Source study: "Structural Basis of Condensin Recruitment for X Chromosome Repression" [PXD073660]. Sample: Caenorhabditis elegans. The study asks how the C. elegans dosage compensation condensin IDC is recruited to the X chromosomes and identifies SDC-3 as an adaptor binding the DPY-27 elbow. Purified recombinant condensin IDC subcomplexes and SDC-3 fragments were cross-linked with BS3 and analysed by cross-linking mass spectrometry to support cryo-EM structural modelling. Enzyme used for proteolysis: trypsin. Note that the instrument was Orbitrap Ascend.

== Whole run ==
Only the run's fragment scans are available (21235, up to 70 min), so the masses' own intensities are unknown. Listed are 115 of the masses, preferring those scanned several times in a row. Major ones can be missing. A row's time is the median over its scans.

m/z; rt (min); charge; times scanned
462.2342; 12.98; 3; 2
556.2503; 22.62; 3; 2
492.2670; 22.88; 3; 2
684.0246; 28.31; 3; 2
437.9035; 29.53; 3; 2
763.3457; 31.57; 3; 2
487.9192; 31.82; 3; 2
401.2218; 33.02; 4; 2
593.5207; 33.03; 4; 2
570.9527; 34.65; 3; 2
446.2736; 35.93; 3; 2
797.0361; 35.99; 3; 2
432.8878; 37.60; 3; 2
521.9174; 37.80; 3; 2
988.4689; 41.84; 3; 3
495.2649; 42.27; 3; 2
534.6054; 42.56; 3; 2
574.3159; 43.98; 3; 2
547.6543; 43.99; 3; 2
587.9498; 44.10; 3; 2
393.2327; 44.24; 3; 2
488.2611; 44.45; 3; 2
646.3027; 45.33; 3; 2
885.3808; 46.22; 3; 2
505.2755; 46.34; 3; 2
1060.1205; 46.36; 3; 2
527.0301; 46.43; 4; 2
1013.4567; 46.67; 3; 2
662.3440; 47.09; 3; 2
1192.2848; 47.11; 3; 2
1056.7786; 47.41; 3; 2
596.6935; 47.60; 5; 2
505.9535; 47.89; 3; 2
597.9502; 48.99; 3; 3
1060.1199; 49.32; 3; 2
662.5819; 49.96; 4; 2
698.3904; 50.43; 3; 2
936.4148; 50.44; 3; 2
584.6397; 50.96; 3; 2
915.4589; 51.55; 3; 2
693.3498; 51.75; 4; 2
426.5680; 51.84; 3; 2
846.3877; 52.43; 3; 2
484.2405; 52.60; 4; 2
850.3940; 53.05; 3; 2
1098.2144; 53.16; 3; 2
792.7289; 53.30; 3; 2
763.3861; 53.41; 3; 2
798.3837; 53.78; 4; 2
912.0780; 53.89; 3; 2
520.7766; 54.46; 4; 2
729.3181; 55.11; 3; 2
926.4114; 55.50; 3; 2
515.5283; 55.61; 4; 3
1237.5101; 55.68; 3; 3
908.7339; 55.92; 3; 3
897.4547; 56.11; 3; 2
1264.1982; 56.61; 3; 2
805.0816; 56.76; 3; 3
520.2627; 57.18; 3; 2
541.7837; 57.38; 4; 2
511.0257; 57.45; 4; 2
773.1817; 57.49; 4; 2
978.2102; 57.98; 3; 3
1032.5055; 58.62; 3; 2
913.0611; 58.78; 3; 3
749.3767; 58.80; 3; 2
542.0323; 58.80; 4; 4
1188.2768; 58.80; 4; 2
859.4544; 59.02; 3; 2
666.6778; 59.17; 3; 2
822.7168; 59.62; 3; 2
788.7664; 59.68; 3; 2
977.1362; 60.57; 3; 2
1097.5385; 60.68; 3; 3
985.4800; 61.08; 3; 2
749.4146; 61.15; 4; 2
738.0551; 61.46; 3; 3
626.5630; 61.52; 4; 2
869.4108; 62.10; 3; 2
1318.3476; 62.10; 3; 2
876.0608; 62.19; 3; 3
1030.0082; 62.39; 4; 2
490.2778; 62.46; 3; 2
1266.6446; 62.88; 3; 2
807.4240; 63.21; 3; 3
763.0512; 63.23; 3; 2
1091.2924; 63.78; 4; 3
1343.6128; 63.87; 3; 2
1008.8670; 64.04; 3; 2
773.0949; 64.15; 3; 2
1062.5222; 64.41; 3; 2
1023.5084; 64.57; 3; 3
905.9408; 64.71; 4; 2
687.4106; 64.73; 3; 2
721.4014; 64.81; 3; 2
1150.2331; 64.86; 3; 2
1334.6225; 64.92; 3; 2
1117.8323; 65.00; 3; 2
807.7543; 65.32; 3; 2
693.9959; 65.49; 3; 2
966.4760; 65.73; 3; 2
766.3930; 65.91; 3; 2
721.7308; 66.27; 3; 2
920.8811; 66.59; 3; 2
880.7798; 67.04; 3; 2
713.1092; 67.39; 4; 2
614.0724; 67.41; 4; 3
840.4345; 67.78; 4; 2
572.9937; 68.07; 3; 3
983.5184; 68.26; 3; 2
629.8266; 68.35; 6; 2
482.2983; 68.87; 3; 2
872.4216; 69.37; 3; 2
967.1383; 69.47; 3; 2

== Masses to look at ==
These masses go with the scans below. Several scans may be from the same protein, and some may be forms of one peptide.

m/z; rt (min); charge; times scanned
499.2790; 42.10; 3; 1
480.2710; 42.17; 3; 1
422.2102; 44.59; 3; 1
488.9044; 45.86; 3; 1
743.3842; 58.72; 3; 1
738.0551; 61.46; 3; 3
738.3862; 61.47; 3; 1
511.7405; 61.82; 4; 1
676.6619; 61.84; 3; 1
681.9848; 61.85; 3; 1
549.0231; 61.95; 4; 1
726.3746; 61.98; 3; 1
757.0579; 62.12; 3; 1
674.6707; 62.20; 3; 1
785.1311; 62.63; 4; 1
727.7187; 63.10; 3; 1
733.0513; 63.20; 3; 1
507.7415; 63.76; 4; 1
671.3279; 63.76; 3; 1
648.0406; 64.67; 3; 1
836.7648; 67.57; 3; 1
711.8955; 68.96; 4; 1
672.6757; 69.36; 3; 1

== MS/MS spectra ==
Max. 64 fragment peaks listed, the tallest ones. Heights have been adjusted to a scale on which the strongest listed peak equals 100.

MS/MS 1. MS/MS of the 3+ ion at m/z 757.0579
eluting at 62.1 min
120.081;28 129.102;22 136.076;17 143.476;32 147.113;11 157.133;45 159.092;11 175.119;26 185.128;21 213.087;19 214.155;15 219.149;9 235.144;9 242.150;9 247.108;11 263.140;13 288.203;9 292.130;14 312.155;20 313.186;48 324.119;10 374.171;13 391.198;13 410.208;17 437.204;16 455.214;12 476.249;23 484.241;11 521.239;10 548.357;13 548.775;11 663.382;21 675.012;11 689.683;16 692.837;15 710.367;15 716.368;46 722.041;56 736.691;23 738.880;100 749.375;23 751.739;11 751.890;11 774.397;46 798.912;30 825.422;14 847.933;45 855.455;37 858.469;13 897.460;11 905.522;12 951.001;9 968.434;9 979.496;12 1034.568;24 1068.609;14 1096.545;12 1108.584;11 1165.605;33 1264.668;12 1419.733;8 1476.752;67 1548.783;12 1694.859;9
What each peak is:
ion	m/z
imm. F	120.081
imm. Y	136.076
a2	157.133
y1	175.119
b2	185.128
internal PD	213.087
internal IQ-CO	214.155
internal YV-CO	235.144
internal IQ	242.150
internal YV	263.140
y2	288.203
internal QY	292.130
internal PDV	312.155
b3	313.186
internal QYV	391.198
internal YVF	410.208
b4	476.249
y4	548.357
y5	663.382
y11²⁺	738.880
y12²⁺	774.397
y13²⁺	847.933
y14²⁺	897.460
y6	905.522
y7	1034.568
y8	1165.605
y9	1264.668
y11	1476.752
y13	1694.859
Candidate: AIQYVFAPDVMEK[Glutaryl]DFLLR, probability 40%; or something else, probability 60%

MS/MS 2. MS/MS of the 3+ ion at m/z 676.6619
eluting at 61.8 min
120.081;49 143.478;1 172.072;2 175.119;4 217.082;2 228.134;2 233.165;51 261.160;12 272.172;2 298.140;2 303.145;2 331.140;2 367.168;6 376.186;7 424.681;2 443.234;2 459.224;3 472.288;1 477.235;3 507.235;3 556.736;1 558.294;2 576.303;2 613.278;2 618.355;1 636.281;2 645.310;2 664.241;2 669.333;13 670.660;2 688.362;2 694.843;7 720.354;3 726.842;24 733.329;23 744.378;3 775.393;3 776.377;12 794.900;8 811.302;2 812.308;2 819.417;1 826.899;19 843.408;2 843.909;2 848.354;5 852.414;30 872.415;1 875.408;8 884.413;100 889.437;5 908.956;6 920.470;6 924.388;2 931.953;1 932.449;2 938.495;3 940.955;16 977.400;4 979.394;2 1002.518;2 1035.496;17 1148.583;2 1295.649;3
What each peak is:
ion	m/z
imm. F	120.081
y1	175.119
internal DT	217.082
internal VQ	228.134
a2	233.165
b2	261.160
y6²⁺	367.168
b3	376.186
y7²⁺	424.681
y4-CH4SO	443.234
b4-H2O	459.224
b4	477.235
y4	507.235
y9²⁺	556.736
b5-H2O	558.294
b5	576.303
y10²⁺	613.278
y5	636.281
y6-CH4SO	669.333
precursor-H2O³⁺	670.660
y12-CH4SO²⁺	694.843
y12²⁺	726.842
y6	733.329
y13-CH4SO²⁺	744.378
y13²⁺	776.377
y14-CH4SO²⁺	794.900
y14²⁺	826.899
y7	848.354
y15-CH4SO²⁺	852.414
y15-H2O²⁺	875.408
y15²⁺	884.413
y16-CH4SO²⁺	908.956
y16-H2O²⁺	931.953
y16-NH3²⁺	932.449
y16²⁺	940.955
b11	1295.649
Candidate: FLDTVVQLLEDPENM[Oxidation]AR plus a sodium ion in place of a proton (+21.982 Da), site not determined, probability 90%

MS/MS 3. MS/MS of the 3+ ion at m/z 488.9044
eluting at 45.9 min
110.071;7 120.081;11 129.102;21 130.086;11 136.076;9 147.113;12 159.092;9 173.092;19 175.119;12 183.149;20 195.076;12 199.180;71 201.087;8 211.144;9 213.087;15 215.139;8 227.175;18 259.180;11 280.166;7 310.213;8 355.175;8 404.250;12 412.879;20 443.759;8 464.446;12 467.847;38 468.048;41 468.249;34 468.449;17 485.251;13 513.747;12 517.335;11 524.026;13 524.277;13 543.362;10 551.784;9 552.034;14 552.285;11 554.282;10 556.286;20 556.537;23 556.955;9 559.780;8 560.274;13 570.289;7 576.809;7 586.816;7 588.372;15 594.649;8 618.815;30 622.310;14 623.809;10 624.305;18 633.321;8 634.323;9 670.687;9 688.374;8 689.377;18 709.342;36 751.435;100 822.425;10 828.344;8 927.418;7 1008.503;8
What each peak is:
ion	m/z
imm. H	110.071
imm. F	120.081
imm. Y	136.076
imm. W	159.092
a2	173.092
y1	175.119
b2	201.087
y5²⁺	355.175
y3	485.251
internal QQWI	556.286
y8-H2O²⁺	559.780
y8-NH3²⁺	560.274
y4	622.310
y9-H2O²⁺	623.809
y9-NH3²⁺	624.305
y5	709.342
y6	822.425
y7	1008.503
Candidate: [Delta:H(2)C(2)]-SSQQWISHYFR, probability 80%; or something else, probability 20%

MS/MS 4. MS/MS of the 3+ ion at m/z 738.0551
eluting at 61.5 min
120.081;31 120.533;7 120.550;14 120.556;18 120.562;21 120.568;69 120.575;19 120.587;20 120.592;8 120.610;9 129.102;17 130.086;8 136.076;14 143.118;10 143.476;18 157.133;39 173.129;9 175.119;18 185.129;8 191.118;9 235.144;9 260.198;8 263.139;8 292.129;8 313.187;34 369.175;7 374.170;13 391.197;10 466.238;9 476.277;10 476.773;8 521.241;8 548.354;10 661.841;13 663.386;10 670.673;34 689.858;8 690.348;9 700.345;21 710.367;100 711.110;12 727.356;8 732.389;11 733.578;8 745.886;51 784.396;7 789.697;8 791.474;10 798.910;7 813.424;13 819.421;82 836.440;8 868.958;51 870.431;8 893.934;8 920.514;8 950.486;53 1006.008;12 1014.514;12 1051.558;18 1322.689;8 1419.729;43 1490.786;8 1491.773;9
What each peak is:
ion	m/z
imm. F	120.081
imm. Y	136.076
a2	157.133
y1	175.119
b2	185.129
internal YV-CO	235.144
internal YV	263.139
internal QY	292.129
b3	313.187
internal PD[Carbamidomethyl]V	369.175
internal QYV	391.197
y4	548.354
y10²⁺	661.841
y5	663.386
y11²⁺	710.367
y12²⁺	745.886
y6	791.474
y13²⁺	819.421
y14²⁺	868.958
y7	920.514
y15²⁺	950.486
y16-NH3²⁺	1006.008
y16²⁺	1014.514
y8	1051.558
y11	1419.729
Candidate: AIQYVFAPD[Carbamidomethyl]VMEKDFLLR, probability 70%; or something else, probability 30%

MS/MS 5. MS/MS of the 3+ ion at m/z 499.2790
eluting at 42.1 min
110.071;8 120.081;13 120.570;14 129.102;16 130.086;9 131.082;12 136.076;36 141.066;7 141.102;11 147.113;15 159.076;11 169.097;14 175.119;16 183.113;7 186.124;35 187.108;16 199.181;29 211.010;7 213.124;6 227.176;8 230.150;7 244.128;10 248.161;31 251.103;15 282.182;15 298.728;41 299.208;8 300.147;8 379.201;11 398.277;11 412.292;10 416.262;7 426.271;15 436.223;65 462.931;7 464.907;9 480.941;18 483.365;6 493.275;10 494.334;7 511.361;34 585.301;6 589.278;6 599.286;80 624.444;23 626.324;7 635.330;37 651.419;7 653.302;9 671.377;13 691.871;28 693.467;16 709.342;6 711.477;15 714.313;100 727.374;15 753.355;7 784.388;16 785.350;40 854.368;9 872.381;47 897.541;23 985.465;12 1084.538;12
What each peak is:
ion	m/z
y1-H2O	129.102
y1-NH3	130.086
internal SA-CO	131.082
imm. Y	136.076
internal SA-H2O	141.066
y1	147.113
internal SA	159.076
a2	199.181
b2	227.176
y2-H2O	230.150
y2	248.161
internal LK[Carbamidomethyl]	299.208
y5²⁺	300.147
y3	379.201
internal LK[Carbamidomethyl]V	398.277
b3	412.292
y4	436.223
a4	483.365
precursor-H2O³⁺	493.275
b4-NH3	494.334
b4	511.361
y5	599.286
b5	624.444
y11-H2O²⁺	626.324
y11²⁺	635.330
y12²⁺	691.871
b6-H2O	693.467
b6	711.477
y6	714.313
y7	785.350
y8-H2O	854.368
y8	872.381
b8	897.541
y9	985.465
y10	1084.538
Candidate: ILK[Carbamidomethyl]VLSADYGMTK, probability 90%

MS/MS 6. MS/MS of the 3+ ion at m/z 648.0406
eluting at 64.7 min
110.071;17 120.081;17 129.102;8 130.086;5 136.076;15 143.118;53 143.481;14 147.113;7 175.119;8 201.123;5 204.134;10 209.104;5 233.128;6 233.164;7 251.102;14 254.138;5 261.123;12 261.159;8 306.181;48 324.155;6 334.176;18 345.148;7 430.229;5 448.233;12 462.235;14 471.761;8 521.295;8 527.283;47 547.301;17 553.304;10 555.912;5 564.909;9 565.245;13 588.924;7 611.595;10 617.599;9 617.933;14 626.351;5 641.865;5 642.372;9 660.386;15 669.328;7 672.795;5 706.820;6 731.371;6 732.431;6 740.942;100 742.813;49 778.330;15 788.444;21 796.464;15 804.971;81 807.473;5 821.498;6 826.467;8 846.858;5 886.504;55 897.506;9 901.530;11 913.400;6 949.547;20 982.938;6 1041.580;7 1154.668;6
What each peak is:
ion	m/z
imm. Y	136.076
a1	143.118
y1	175.119
a2	306.181
b2	334.176
y3	448.233
b3	462.235
b7²⁺	471.761
b8²⁺	521.295
y4	547.301
b10²⁺	641.865
y5	660.386
y12-NH3²⁺	732.431
y12²⁺	740.942
y6	788.444
y13-NH3²⁺	796.464
y13²⁺	804.971
y14²⁺	886.504
y7	901.530
b8	1041.580
b9	1154.668
Candidate: [Carbamidomethyl]-IYQPLRNVLQLVIC[Carbamidomethyl]R, probability 85%; or something else, probability 15%

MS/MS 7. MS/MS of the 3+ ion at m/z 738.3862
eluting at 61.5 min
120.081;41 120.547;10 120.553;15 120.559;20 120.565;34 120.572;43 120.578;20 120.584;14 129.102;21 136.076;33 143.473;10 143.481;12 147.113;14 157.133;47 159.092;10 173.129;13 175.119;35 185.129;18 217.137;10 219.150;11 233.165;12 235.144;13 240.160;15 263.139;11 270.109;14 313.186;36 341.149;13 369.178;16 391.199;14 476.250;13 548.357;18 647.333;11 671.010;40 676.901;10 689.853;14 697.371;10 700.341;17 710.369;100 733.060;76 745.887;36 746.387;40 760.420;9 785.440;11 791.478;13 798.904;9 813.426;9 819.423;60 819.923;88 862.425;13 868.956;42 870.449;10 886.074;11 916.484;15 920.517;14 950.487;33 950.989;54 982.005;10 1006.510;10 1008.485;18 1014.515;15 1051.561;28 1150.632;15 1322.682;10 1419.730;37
What each peak is: nothing assigned
Candidate: unassigned

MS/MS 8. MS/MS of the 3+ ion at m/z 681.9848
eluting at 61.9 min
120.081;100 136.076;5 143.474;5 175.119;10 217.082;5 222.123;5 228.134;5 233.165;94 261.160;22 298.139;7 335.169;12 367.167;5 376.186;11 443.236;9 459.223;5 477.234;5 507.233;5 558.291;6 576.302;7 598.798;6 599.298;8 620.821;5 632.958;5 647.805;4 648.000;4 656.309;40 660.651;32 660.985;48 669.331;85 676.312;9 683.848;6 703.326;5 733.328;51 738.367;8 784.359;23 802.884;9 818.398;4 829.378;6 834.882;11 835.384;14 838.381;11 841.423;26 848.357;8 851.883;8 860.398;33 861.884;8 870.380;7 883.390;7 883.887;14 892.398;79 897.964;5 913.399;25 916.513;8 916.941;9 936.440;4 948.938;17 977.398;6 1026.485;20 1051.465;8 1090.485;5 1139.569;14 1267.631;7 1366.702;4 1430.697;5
Against scan 2, this peptide measures about 15.97 Da heavier. Recurring here: scan 2's b3, b4, b5, y1, y4, y6, y6²⁺ and y7. Moved by the same mass, divided by the ion's charge: scan 2's y13²⁺ to 784.359, y14²⁺ to 834.882, y15²⁺ to 892.398, y16²⁺ to 948.938.
What each peak is:
ion	m/z
imm. F	120.081
y1	175.119
internal DT	217.082
internal VQ	228.134
a2	233.165
b2	261.160
y6-CH4SO²⁺	335.169
y6²⁺	367.167
b3	376.186
y4-CH4SO	443.236
b4-H2O	459.223
b4	477.234
y4	507.233
b5-H2O	558.291
b5	576.302
y16³⁺	632.958
precursor-CH4SO³⁺	660.651
precursor-CH4SO³⁺ iso1	660.985
y6-CH4SO	669.331
precursor-NH3³⁺	676.312
y6	733.328
y13²⁺	784.359
y14-CH4SO²⁺	802.884
y14²⁺	834.882
y14²⁺ iso1	835.384
y7	848.357
y15-CH4SO²⁺	860.398
y15-H2O²⁺	883.390
y15-NH3²⁺	883.887
y15²⁺	892.398
b8	916.513
y16-CH4SO²⁺	916.941
y16²⁺	948.938
Candidate: FLDTVVQLLEDPENM[Oxidation]AR and a calcium ion in place of two protons (+37.947 Da), position not fixed by the fragments, probability 90%

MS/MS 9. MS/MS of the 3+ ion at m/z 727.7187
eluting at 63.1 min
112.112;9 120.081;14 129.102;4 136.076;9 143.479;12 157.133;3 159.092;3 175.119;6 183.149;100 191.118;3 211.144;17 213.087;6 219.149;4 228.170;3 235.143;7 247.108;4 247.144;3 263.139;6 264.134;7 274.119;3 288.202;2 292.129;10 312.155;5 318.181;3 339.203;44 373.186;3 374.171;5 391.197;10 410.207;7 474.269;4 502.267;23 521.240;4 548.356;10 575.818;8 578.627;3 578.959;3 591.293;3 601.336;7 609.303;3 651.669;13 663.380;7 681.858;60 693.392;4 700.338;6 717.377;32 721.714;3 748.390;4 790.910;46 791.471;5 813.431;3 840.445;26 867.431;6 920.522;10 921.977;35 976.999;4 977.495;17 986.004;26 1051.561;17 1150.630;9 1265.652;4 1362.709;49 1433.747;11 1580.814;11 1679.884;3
What each peak is:
ion	m/z
imm. F	120.081
imm. Y	136.076
y1	175.119
a2	183.149
b2	211.144
internal PD	213.087
internal VF-CO	219.149
internal YV-CO	235.143
internal VF	247.144
internal YV	263.139
internal QY-CO	264.134
y2	288.202
internal QY	292.129
internal PDV	312.155
internal VFA	318.181
b3	339.203
internal QYV	391.197
internal YVF	410.207
a4	474.269
b4	502.267
y4	548.356
y9²⁺	575.818
b5	601.336
y5	663.380
y11²⁺	681.858
internal PDVMEK	700.338
y12²⁺	717.377
precursor-H2O³⁺	721.714
y13²⁺	790.910
y6	791.471
y14²⁺	840.445
y7	920.522
y15²⁺	921.977
y16-H2O²⁺	976.999
y16-NH3²⁺	977.495
y16²⁺	986.004
y8	1051.561
y9	1150.630
y10	1265.652
y11	1362.709
y12	1433.747
y13	1580.814
y14	1679.884
Candidate: [Delta:H(2)C(2)]-AIQYVFAPDVMEKDFLLR, probability 85%; or something else, probability 15%

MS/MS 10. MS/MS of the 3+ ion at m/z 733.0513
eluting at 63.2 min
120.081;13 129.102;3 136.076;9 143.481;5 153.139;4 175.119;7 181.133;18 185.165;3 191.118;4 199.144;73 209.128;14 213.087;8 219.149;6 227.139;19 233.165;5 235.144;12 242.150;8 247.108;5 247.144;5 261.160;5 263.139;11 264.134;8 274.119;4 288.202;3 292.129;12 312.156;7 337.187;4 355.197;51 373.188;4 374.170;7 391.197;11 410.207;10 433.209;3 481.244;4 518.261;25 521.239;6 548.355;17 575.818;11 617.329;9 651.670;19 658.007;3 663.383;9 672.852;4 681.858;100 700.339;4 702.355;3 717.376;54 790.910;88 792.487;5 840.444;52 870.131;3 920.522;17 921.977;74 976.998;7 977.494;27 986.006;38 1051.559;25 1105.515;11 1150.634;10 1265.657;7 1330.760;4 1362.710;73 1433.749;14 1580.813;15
Relative to scan 9, the neutral mass is about 16.00 Da heavier. Recurring here: scan 9's y11²⁺, y12, y12²⁺, y13, y13²⁺, y14²⁺, y15²⁺ and y16²⁺. Shifted by that mass: that scan's b2 to 227.139, b3 to 355.197, b4 to 518.261, b5 to 617.329.
What each peak is:
ion	m/z
imm. F	120.081
imm. Y	136.076
y1	175.119
a2	199.144
b2-H2O	209.128
internal PD	213.087
internal VF-CO	219.149
b2	227.139
internal FL-CO	233.165
internal YV-CO	235.144
internal IQ	242.150
internal VF	247.144
internal FL	261.160
internal YV	263.139
internal QY-CO	264.134
y2	288.202
internal QY	292.129
internal PDV	312.156
b3-H2O	337.187
b3	355.197
internal QYV	391.197
internal YVF	410.207
internal YVFA	481.244
b4	518.261
y4	548.355
y9²⁺	575.818
b5	617.329
y5	663.383
y11-H2O²⁺	672.852
y11²⁺	681.858
y12²⁺	717.376
y13²⁺	790.910
y14²⁺	840.444
y7	920.522
y15²⁺	921.977
y16-H2O²⁺	976.998
y16-NH3²⁺	977.494
y16²⁺	986.006
y8	1051.559
y9	1150.634
y10	1265.657
y11	1362.710
y12	1433.749
y13	1580.813
Candidate: [Acetyl]-AIQYVFAPDVMEKDFLLR, probability 75%; or something else, probability 25%

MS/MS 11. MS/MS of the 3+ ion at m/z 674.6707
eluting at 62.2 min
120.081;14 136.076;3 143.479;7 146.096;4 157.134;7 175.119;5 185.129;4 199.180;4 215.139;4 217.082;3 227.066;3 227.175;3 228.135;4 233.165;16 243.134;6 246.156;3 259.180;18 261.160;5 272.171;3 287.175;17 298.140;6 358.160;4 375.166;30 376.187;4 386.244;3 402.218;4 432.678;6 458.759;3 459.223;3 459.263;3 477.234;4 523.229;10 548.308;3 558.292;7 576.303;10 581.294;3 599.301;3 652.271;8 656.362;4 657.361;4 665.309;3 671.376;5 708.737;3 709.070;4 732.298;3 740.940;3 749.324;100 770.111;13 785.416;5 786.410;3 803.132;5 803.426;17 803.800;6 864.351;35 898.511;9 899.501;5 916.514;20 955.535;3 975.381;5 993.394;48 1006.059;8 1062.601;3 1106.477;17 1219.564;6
Relative to scan 2, the neutral mass is about 5.97 Da lighter. The peaks in common include scan 2's b2, b3, b4, b5 and y1.
What each peak is:
ion	m/z
imm. F	120.081
y1	175.119
internal LL-CO	199.180
internal LE-CO	215.139
internal DT	217.082
internal LL	227.175
internal VQ	228.135
a2	233.165
internal LE	243.134
y2	246.156
b2	261.160
internal LED	358.160
y6²⁺	375.166
b3	376.187
y7²⁺	432.678
b4-H2O	459.223
b4	477.234
y4	523.229
a5	548.308
b5-H2O	558.292
b5	576.303
y5	652.271
b6-H2O	657.361
y11-H2O²⁺	665.309
y6-NH3	732.298
y6	749.324
b7-H2O	785.416
b7-NH3	786.410
b7	803.426
y7	864.351
b8-H2O	898.511
b8	916.514
y8-H2O	975.381
y8	993.394
y9	1106.477
y10	1219.564
Candidate: FLDTVVQLLEDPENM[Dioxidation]AR, probability 90%

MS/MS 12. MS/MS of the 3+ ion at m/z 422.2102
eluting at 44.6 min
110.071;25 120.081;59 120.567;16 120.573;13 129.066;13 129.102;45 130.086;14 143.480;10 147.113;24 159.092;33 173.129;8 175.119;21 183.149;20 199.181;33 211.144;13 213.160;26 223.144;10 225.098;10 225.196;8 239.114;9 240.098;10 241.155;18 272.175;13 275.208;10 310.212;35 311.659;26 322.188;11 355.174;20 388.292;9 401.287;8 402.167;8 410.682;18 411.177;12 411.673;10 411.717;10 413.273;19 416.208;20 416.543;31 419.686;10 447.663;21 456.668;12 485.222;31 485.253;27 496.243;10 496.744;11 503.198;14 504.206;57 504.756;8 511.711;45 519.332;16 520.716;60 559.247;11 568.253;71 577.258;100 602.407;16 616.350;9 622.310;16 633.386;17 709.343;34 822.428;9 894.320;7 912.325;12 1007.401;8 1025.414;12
What each peak is:
ion	m/z
imm. H	110.071
imm. F	120.081
imm. W	159.092
y1	175.119
b2-H2O	239.114
b2-NH3	240.098
y4²⁺	311.659
y2	322.188
y5²⁺	355.174
y6²⁺	411.717
precursor-H2O³⁺	416.208
y3	485.253
y7-NH3²⁺	496.243
y7-NH3²⁺ iso1	496.744
y7²⁺	504.756
y4	622.310
y5	709.343
y6	822.428
Candidate: QQWISHYFR, probability 99%

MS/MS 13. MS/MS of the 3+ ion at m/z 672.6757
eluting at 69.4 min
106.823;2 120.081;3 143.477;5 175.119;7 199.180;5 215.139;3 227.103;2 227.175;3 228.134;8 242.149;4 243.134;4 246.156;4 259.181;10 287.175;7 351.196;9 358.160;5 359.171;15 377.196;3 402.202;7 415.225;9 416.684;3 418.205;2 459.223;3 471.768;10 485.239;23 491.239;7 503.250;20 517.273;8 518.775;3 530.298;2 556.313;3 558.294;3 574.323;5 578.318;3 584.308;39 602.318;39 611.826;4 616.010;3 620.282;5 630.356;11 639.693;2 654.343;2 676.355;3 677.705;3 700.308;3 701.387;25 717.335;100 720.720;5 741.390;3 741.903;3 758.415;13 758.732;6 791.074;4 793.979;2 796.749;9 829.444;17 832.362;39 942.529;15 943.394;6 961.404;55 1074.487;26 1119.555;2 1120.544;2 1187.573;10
What each peak is:
ion	m/z
imm. F	120.081
y1	175.119
internal LL-CO	199.180
internal LE-CO	215.139
internal PE	227.103
internal LL	227.175
internal VQ	228.134
internal QL	242.149
internal LE	243.134
y2	246.156
a2	259.181
b2	287.175
internal LED	358.160
y6²⁺	359.171
y3	377.196
b3	402.202
y7²⁺	416.684
b4-H2O	485.239
y4	491.239
b4	503.250
a5	574.323
b5-H2O	584.308
b5	602.318
y5	620.282
y6-NH3	700.308
b6	701.387
y6	717.335
b7	829.444
y7	832.362
b8	942.529
y8-H2O	943.394
y8	961.404
y9	1074.487
y10	1187.573
Candidate: [Delta:H(2)C(2)]-FLDTVVQLLEDPENMAR, probability 90%

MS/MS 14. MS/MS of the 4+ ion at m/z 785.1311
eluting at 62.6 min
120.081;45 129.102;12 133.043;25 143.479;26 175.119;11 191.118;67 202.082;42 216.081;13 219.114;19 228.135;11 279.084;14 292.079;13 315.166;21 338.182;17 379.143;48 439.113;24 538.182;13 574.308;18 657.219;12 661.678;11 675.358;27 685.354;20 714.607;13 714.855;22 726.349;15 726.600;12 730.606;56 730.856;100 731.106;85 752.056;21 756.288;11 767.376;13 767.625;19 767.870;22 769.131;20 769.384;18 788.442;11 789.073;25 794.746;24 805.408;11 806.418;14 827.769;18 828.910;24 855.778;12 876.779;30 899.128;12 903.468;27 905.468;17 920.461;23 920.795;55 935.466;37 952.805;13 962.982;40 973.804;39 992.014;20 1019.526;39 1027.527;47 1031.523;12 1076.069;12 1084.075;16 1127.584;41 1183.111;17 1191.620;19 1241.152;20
What each peak is:
ion	m/z
imm. F	120.081
imm. C(cam)	133.043
y1	175.119
a2	191.118
b2	219.114
internal VQ	228.135
internal MM[Oxidation]	279.084
internal C[Carbamidomethyl]M	292.079
internal VQS	315.166
y2	338.182
b3	379.143
internal C[Carbamidomethyl]MM[Oxidation]	439.113
internal C[Carbamidomethyl]MM[Oxidation]V	538.182
y4	574.308
b5	657.219
y16³⁺	661.678
y5	675.358
y17³⁺	685.354
y24⁴⁺	730.606
y24⁴⁺ iso1	730.856
y24⁴⁺ iso2	731.106
y19³⁺	752.056
b6	756.288
y25⁴⁺	767.376
y25⁴⁺ iso1	767.625
y25⁴⁺ iso2	767.870
precursor-CH4SO⁴⁺	769.131
precursor-CH4SO⁴⁺ iso1	769.384
y6	788.442
y20³⁺	794.746
y21³⁺	827.769
y13²⁺	828.910
y22³⁺	876.779
y7	903.468
y23³⁺	920.461
y23³⁺ iso1	920.795
y15²⁺	935.466
y24³⁺	973.804
y16²⁺	992.014
y17²⁺	1027.527
y8	1031.523
y18²⁺	1084.075
y19²⁺	1127.584
y20-NH3²⁺	1183.111
y20²⁺	1191.620
y21²⁺	1241.152
Candidate: AFC[Carbamidomethyl]MM[Oxidation]VQSLAINVHDLM[Oxidation]LQDITHVYR, probability 65%; or AFC[Carbamidomethyl]M[Oxidation]MVQSLAINVHDLM[Oxidation]LQDITHVYR, probability 30%

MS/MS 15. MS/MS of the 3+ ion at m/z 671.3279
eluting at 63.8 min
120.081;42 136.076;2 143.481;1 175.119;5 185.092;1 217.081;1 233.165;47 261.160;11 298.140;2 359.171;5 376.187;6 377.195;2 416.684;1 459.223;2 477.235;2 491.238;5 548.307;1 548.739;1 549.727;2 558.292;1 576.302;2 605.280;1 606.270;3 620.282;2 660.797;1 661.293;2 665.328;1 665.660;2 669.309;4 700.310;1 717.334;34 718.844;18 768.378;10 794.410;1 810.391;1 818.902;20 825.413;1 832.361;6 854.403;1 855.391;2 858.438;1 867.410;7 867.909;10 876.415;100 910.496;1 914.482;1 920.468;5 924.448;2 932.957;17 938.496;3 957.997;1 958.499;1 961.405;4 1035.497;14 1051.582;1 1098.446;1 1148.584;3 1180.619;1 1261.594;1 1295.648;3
What each peak is: nothing assigned
Candidate: not identified

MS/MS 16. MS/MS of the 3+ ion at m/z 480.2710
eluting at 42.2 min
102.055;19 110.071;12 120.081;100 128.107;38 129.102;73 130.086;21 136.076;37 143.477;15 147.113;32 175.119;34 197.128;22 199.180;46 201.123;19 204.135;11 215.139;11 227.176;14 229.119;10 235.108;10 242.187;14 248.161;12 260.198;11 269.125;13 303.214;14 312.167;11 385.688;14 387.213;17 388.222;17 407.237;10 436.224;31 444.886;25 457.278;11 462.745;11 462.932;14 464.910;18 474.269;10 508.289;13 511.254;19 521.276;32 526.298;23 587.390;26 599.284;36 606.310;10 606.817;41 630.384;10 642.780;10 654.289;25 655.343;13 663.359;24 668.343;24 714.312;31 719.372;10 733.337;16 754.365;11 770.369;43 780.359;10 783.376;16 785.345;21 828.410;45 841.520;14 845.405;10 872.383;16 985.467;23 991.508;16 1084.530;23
Compared with scan 5, this peptide measures about 57.02 Da lighter. The peaks in common include scan 5's y2, y4, y5, y6, y7, y8, y9 and y10. Shifted by that mass, divided by the ion's charge: scan 5's y11²⁺ to 606.817, y12²⁺ to 663.359.
What each peak is:
ion	m/z
y1-H2O	129.102
y1-NH3	130.086
imm. Y	136.076
y1	147.113
a2	199.180
b2	227.176
y2	248.161
y4	436.224
precursor-H2O³⁺	474.269
y5	599.284
y11²⁺	606.817
y12²⁺	663.359
y6	714.312
y7	785.345
y8	872.383
y9	985.467
y10	1084.530
Candidate: ILKVLSADYGMTK, probability 99%

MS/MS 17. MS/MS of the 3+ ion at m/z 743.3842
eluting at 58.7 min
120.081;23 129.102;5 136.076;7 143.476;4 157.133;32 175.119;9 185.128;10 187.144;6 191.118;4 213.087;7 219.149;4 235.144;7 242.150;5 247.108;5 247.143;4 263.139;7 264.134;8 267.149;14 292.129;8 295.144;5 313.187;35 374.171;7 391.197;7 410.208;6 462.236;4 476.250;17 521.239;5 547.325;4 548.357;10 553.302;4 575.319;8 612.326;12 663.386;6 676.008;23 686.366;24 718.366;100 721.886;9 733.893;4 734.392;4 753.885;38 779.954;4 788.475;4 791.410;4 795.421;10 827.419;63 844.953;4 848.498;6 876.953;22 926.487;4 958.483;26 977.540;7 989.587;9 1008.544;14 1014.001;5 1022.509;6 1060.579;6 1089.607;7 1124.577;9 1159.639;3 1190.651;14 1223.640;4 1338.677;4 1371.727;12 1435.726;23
Compared with scan 9, this peptide measures about 47.00 Da heavier. Recurring here: scan 9's y1, y4 and y5.
What each peak is:
ion	m/z
imm. F	120.081
imm. Y	136.076
a2	157.133
y1	175.119
b2	185.128
internal PD	213.087
internal VF-CO	219.149
internal YV-CO	235.144
internal IQ	242.150
internal VF	247.143
internal YV	263.139
internal QY-CO	264.134
internal QY	292.129
b3	313.187
internal QYV	391.197
internal YVF	410.208
b4	476.250
a5	547.325
y4	548.357
b5	575.319
y9²⁺	612.326
y5	663.386
y11-CH4SO²⁺	686.366
y11²⁺	718.366
y12-CH4SO²⁺	721.886
y12²⁺	753.885
y13-CH4SO²⁺	795.421
y13²⁺	827.419
y14-CH4SO²⁺	844.953
y6	848.498
y14²⁺	876.953
y15-CH4SO²⁺	926.487
y15²⁺	958.483
y7	977.540
y16-NH3²⁺	1014.001
y16²⁺	1022.509
y8-CH4SO	1060.579
y8	1124.577
y9-CH4SO	1159.639
y9	1223.640
y10	1338.677
y11-CH4SO	1371.727
y11	1435.726
Candidate: AIQYVFAPDVM[Oxidation]EK[Carbamidomethyl]DFLLR, probability 85%; or something else, probability 15%

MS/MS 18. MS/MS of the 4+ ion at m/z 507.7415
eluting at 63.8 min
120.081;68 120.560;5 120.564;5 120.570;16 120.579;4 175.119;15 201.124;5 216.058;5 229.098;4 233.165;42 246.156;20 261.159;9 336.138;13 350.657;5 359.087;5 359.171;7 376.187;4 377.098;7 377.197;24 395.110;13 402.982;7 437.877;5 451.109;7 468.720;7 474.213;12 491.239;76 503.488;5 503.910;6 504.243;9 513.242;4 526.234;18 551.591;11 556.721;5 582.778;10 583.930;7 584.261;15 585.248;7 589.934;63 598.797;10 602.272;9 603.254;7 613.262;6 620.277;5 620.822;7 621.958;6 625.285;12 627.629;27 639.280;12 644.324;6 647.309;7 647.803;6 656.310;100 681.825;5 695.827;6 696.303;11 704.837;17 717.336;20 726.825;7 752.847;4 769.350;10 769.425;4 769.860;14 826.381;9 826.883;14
Relative to scan 8, the neutral mass is about 16.00 Da lighter. The peaks in common include scan 8's b2, b3 and y1. Moved by the same mass, divided by the ion's charge: that scan's y4 to 491.239, y6 to 717.336, y6²⁺ to 359.171, y14²⁺ to 826.883.
What each peak is:
ion	m/z
imm. F	120.081
y1	175.119
internal TV	201.124
a2	233.165
y2	246.156
b2	261.159
y6-NH3²⁺	350.657
y6²⁺	359.171
b3	376.187
y3	377.197
y4-NH3	474.213
y4	491.239
precursor-NH3⁴⁺	503.488
y9²⁺	556.721
y5-H2O	602.272
y5-NH3	603.254
y10²⁺	613.262
y5	620.277
y6	717.336
y12²⁺	726.825
y14²⁺	826.883
Candidate: FLDTVVQLLEDPENMAR, carrying a calcium ion in place of two protons (+37.947 Da) at an undetermined site, probability 90%

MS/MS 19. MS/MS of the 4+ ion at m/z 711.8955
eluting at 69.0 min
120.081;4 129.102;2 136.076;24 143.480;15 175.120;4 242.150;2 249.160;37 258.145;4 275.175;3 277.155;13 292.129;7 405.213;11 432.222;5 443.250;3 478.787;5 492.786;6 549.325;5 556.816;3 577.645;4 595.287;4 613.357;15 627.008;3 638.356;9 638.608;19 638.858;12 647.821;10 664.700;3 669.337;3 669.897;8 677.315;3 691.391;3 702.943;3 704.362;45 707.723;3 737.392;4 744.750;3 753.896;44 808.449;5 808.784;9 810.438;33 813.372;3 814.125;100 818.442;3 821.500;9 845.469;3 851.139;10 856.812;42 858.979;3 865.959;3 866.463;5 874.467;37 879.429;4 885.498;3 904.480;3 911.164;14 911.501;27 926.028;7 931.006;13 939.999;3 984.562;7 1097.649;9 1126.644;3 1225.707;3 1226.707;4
What each peak is:
ion	m/z
imm. Y	136.076
y1	175.120
internal LQ	242.150
a2	249.160
b2	277.155
internal YQ	292.129
b3	405.213
y4	432.222
b7²⁺	443.250
b8²⁺	492.786
b9²⁺	549.325
y5	595.287
b10²⁺	613.357
y11²⁺	647.821
b11²⁺	669.897
y12²⁺	704.362
y13²⁺	753.896
y14²⁺	810.438
y21³⁺	814.125
y22³⁺	856.812
y15-NH3²⁺	865.959
y15-NH3²⁺ iso1	866.463
y15²⁺	874.467
y8	879.429
b7	885.498
y23³⁺	911.164
y23³⁺ iso1	911.501
y16²⁺	931.006
b8	984.562
b9	1097.649
b10	1225.707
b10 iso1	1226.707
Candidate: IYQPLRNVLQLVIC[Carbamidomethyl]RVGNLYAGER, probability 99%

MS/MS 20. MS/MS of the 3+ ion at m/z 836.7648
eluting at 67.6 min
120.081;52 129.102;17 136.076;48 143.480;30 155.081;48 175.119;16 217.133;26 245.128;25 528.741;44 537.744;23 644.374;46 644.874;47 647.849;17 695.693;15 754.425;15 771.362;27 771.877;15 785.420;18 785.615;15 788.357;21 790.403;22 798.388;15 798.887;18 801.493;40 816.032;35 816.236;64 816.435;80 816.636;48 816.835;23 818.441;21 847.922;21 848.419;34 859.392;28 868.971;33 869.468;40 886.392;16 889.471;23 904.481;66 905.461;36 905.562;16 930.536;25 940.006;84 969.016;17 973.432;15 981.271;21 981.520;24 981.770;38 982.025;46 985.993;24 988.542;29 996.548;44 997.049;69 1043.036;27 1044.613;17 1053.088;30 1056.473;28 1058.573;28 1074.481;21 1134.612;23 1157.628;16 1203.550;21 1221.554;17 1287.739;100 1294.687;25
What each peak is:
ion	m/z
imm. F	120.081
y1-H2O	129.102
imm. Y	136.076
b10-H2O²⁺	528.741
b10²⁺	537.744
y11²⁺	644.374
y11²⁺ iso1	644.874
b7	788.357
y7	801.493
y14-H2O²⁺	816.435
b8	859.392
y8	930.536
b9	973.432
b10-H2O	1056.473
b10	1074.481
b11-H2O	1203.550
b11	1221.554
y11	1287.739
Candidate: SHSYLEAANTFPFIEPLVTLMK, probability 90%

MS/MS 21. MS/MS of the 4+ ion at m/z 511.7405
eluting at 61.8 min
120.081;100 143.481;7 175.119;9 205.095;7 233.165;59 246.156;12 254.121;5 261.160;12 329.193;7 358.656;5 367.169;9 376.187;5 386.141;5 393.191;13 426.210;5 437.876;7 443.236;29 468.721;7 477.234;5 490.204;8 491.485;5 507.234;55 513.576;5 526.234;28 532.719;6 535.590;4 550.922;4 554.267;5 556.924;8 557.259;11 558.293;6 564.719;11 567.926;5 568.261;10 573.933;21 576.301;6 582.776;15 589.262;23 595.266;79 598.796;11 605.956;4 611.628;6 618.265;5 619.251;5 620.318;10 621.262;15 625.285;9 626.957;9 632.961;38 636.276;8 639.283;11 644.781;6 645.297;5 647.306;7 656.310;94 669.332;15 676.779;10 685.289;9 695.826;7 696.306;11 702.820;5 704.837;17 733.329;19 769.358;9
Same neutral mass as scan 8, in a different charge state and at about the same time. A modification may sit on another residue here, which would move the fragments between the two sites. Recurring here: scan 8's b2, b3, b4, b5, y1, y4, y6 and y6²⁺.
What each peak is:
ion	m/z
imm. F	120.081
y1	175.119
a2	233.165
y2	246.156
y4²⁺	254.121
b2	261.160
y3-CH4SO	329.193
y6-NH3²⁺	358.656
y6²⁺	367.169
b3	376.187
y3	393.191
y4-CH4SO	443.236
b4	477.234
y4-NH3	490.204
y4	507.234
y9-CH4SO²⁺	532.719
b5-H2O	558.293
y9²⁺	564.719
b5	576.301
y10-CH4SO²⁺	589.262
y5-H2O	618.265
y5-NH3	619.251
y10²⁺	621.262
y5	636.276
y6-CH4SO	669.332
y11-NH3²⁺	676.779
y11²⁺	685.289
y6	733.329
Candidate: FLDTVVQLLEDPENM[Oxidation]AR with a calcium ion in place of two protons (+37.947 Da) (unlocalised), probability 90%

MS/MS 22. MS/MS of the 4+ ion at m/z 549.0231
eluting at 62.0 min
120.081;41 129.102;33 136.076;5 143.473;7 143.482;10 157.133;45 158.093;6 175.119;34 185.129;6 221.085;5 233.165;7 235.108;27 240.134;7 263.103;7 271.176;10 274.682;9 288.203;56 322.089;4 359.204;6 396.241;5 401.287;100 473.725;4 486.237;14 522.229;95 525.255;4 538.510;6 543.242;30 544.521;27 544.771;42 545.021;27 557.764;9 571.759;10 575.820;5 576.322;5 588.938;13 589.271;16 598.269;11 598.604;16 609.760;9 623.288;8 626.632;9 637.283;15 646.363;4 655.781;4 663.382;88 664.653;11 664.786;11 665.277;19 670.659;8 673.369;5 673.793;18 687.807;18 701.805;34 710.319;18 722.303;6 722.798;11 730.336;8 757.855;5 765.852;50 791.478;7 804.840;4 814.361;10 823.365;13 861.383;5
What each peak is:
ion	m/z
imm. F	120.081
imm. Y	136.076
a2	157.133
y1-NH3	158.093
y1	175.119
b2	185.129
internal DF-CO	235.108
internal DF	263.103
y2-NH3	271.176
y4²⁺	274.682
y2	288.203
y6²⁺	396.241
y3	401.287
precursor-H2O⁴⁺	544.521
precursor-NH3⁴⁺	544.771
precursor-NH3⁴⁺ iso1	545.021
y9²⁺	575.820
y9²⁺ iso1	576.322
y5	663.382
b13²⁺	765.852
y6	791.478
b14-H2O²⁺	814.361
b14²⁺	823.365
Candidate: AIQYVFAPDVMEKDFLLR with a calcium ion in place of two protons (+37.947 Da) (unlocalised), probability 40%; or something else, probability 60%

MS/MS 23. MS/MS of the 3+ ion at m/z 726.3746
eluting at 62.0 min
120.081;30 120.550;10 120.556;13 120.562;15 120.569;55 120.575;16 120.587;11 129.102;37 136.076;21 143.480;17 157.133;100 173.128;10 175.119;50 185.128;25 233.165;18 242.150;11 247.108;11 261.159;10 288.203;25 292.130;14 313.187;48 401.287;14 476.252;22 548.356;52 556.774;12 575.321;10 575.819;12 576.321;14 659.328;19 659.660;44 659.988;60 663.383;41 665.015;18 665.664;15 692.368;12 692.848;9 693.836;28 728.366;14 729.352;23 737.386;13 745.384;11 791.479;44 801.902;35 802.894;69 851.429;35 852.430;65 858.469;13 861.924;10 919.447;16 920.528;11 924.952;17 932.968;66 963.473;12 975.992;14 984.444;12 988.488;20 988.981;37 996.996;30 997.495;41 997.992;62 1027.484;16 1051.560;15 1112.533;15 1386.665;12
Against scan 9, this peptide measures about 4.03 Da lighter. Recurring here: that scan's y1, y2, y4, y5, y6, y7, y8 and y9²⁺.
What each peak is:
ion	m/z
imm. F	120.081
imm. Y	136.076
a2	157.133
y1	175.119
b2	185.128
internal FL-CO	233.165
internal IQ	242.150
internal FL	261.159
y2	288.203
internal QY	292.130
b3	313.187
y3	401.287
b4	476.252
y4	548.356
b5	575.321
y9²⁺	575.819
y9²⁺ iso1	576.321
y5	663.383
y11²⁺	692.848
y12²⁺	728.366
y6	791.479
y13²⁺	801.902
y14²⁺	851.429
y7	920.528
y15²⁺	932.968
y16-NH3²⁺	988.488
y16-NH3²⁺ iso1	988.981
y16²⁺	996.996
y16²⁺ iso1	997.495
y16²⁺ iso2	997.992
b9	1027.484
y8	1051.560
Candidate: AIQYVFAPDVMEKDFLLR with a sodium ion in place of a proton (+21.982 Da) (unlocalised), probability 90%

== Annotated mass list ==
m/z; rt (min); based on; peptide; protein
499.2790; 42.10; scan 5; ILK[Carbamidomethyl]VLSADYGMTK; dpy-28
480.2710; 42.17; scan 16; ILKVLSADYGMTK; dpy-28
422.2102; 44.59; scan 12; QQWISHYFR; dpy-28
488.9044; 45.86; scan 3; [Delta:H(2)C(2)]-SSQQWISHYFR (uncertain); dpy-28, if the peptide is right
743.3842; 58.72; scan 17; AIQYVFAPDVM[Oxidation]EK[Carbamidomethyl]DFLLR; dpy-28
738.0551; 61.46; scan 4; AIQYVFAPD[Carbamidomethyl]VMEKDFLLR (uncertain); dpy-28, if the peptide is right
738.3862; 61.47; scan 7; no label; -
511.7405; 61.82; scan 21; FLDTVVQLLEDPENM[Oxidation]AR + a calcium ion in place of two protons (+37.947 Da) (site open); dpy-28
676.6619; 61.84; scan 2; FLDTVVQLLEDPENM[Oxidation]AR and a sodium ion in place of a proton (+21.982 Da), position not fixed by the fragments; dpy-28
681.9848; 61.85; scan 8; FLDTVVQLLEDPENM[Oxidation]AR with a calcium ion in place of two protons (+37.947 Da) (unlocalised); dpy-28
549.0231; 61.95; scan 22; AIQYVFAPDVMEKDFLLR and a calcium ion in place of two protons (+37.947 Da), position not fixed by the fragments (only a guess); dpy-28, if the peptide is right
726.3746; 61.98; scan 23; AIQYVFAPDVMEKDFLLR with a sodium ion in place of a proton (+21.982 Da); the site is not settled; dpy-28
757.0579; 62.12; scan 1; AIQYVFAPDVMEK[Glutaryl]DFLLR (only a guess); dpy-28, if the peptide is right
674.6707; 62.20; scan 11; FLDTVVQLLEDPENM[Dioxidation]AR; dpy-28
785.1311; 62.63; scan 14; AFC[Carbamidomethyl]MM[Oxidation]VQSLAINVHDLM[Oxidation]LQDITHVYR (site uncertain); dpy-28
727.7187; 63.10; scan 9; [Delta:H(2)C(2)]-AIQYVFAPDVMEKDFLLR; dpy-28
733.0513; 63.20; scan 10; [Acetyl]-AIQYVFAPDVMEKDFLLR (uncertain); dpy-28, if the peptide is right
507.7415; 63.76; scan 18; FLDTVVQLLEDPENMAR with a calcium ion in place of two protons (+37.947 Da); the site is not settled; dpy-28
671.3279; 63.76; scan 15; no label; -
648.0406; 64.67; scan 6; [Carbamidomethyl]-IYQPLRNVLQLVIC[Carbamidomethyl]R; dpy-28
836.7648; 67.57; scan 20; SHSYLEAANTFPFIEPLVTLMK; dpy-28
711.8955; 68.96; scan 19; IYQPLRNVLQLVIC[Carbamidomethyl]RVGNLYAGER; dpy-28
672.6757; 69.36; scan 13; [Delta:H(2)C(2)]-FLDTVVQLLEDPENMAR; dpy-28

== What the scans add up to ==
- Scans 2, 5, 6, 8, 9, 11, 12, 13, 14, 16, 17, 18, 19, 20, 21 and 23: 8 peptides of Condensin complex subunit 1 (dpy-28, Q9U2M1). These scans cover residues 230-264, 267-288, 299-320, 329-352 and 360-385 of its 1499 residues. Scans 1, 3, 4, 10 and 22 may belong here too.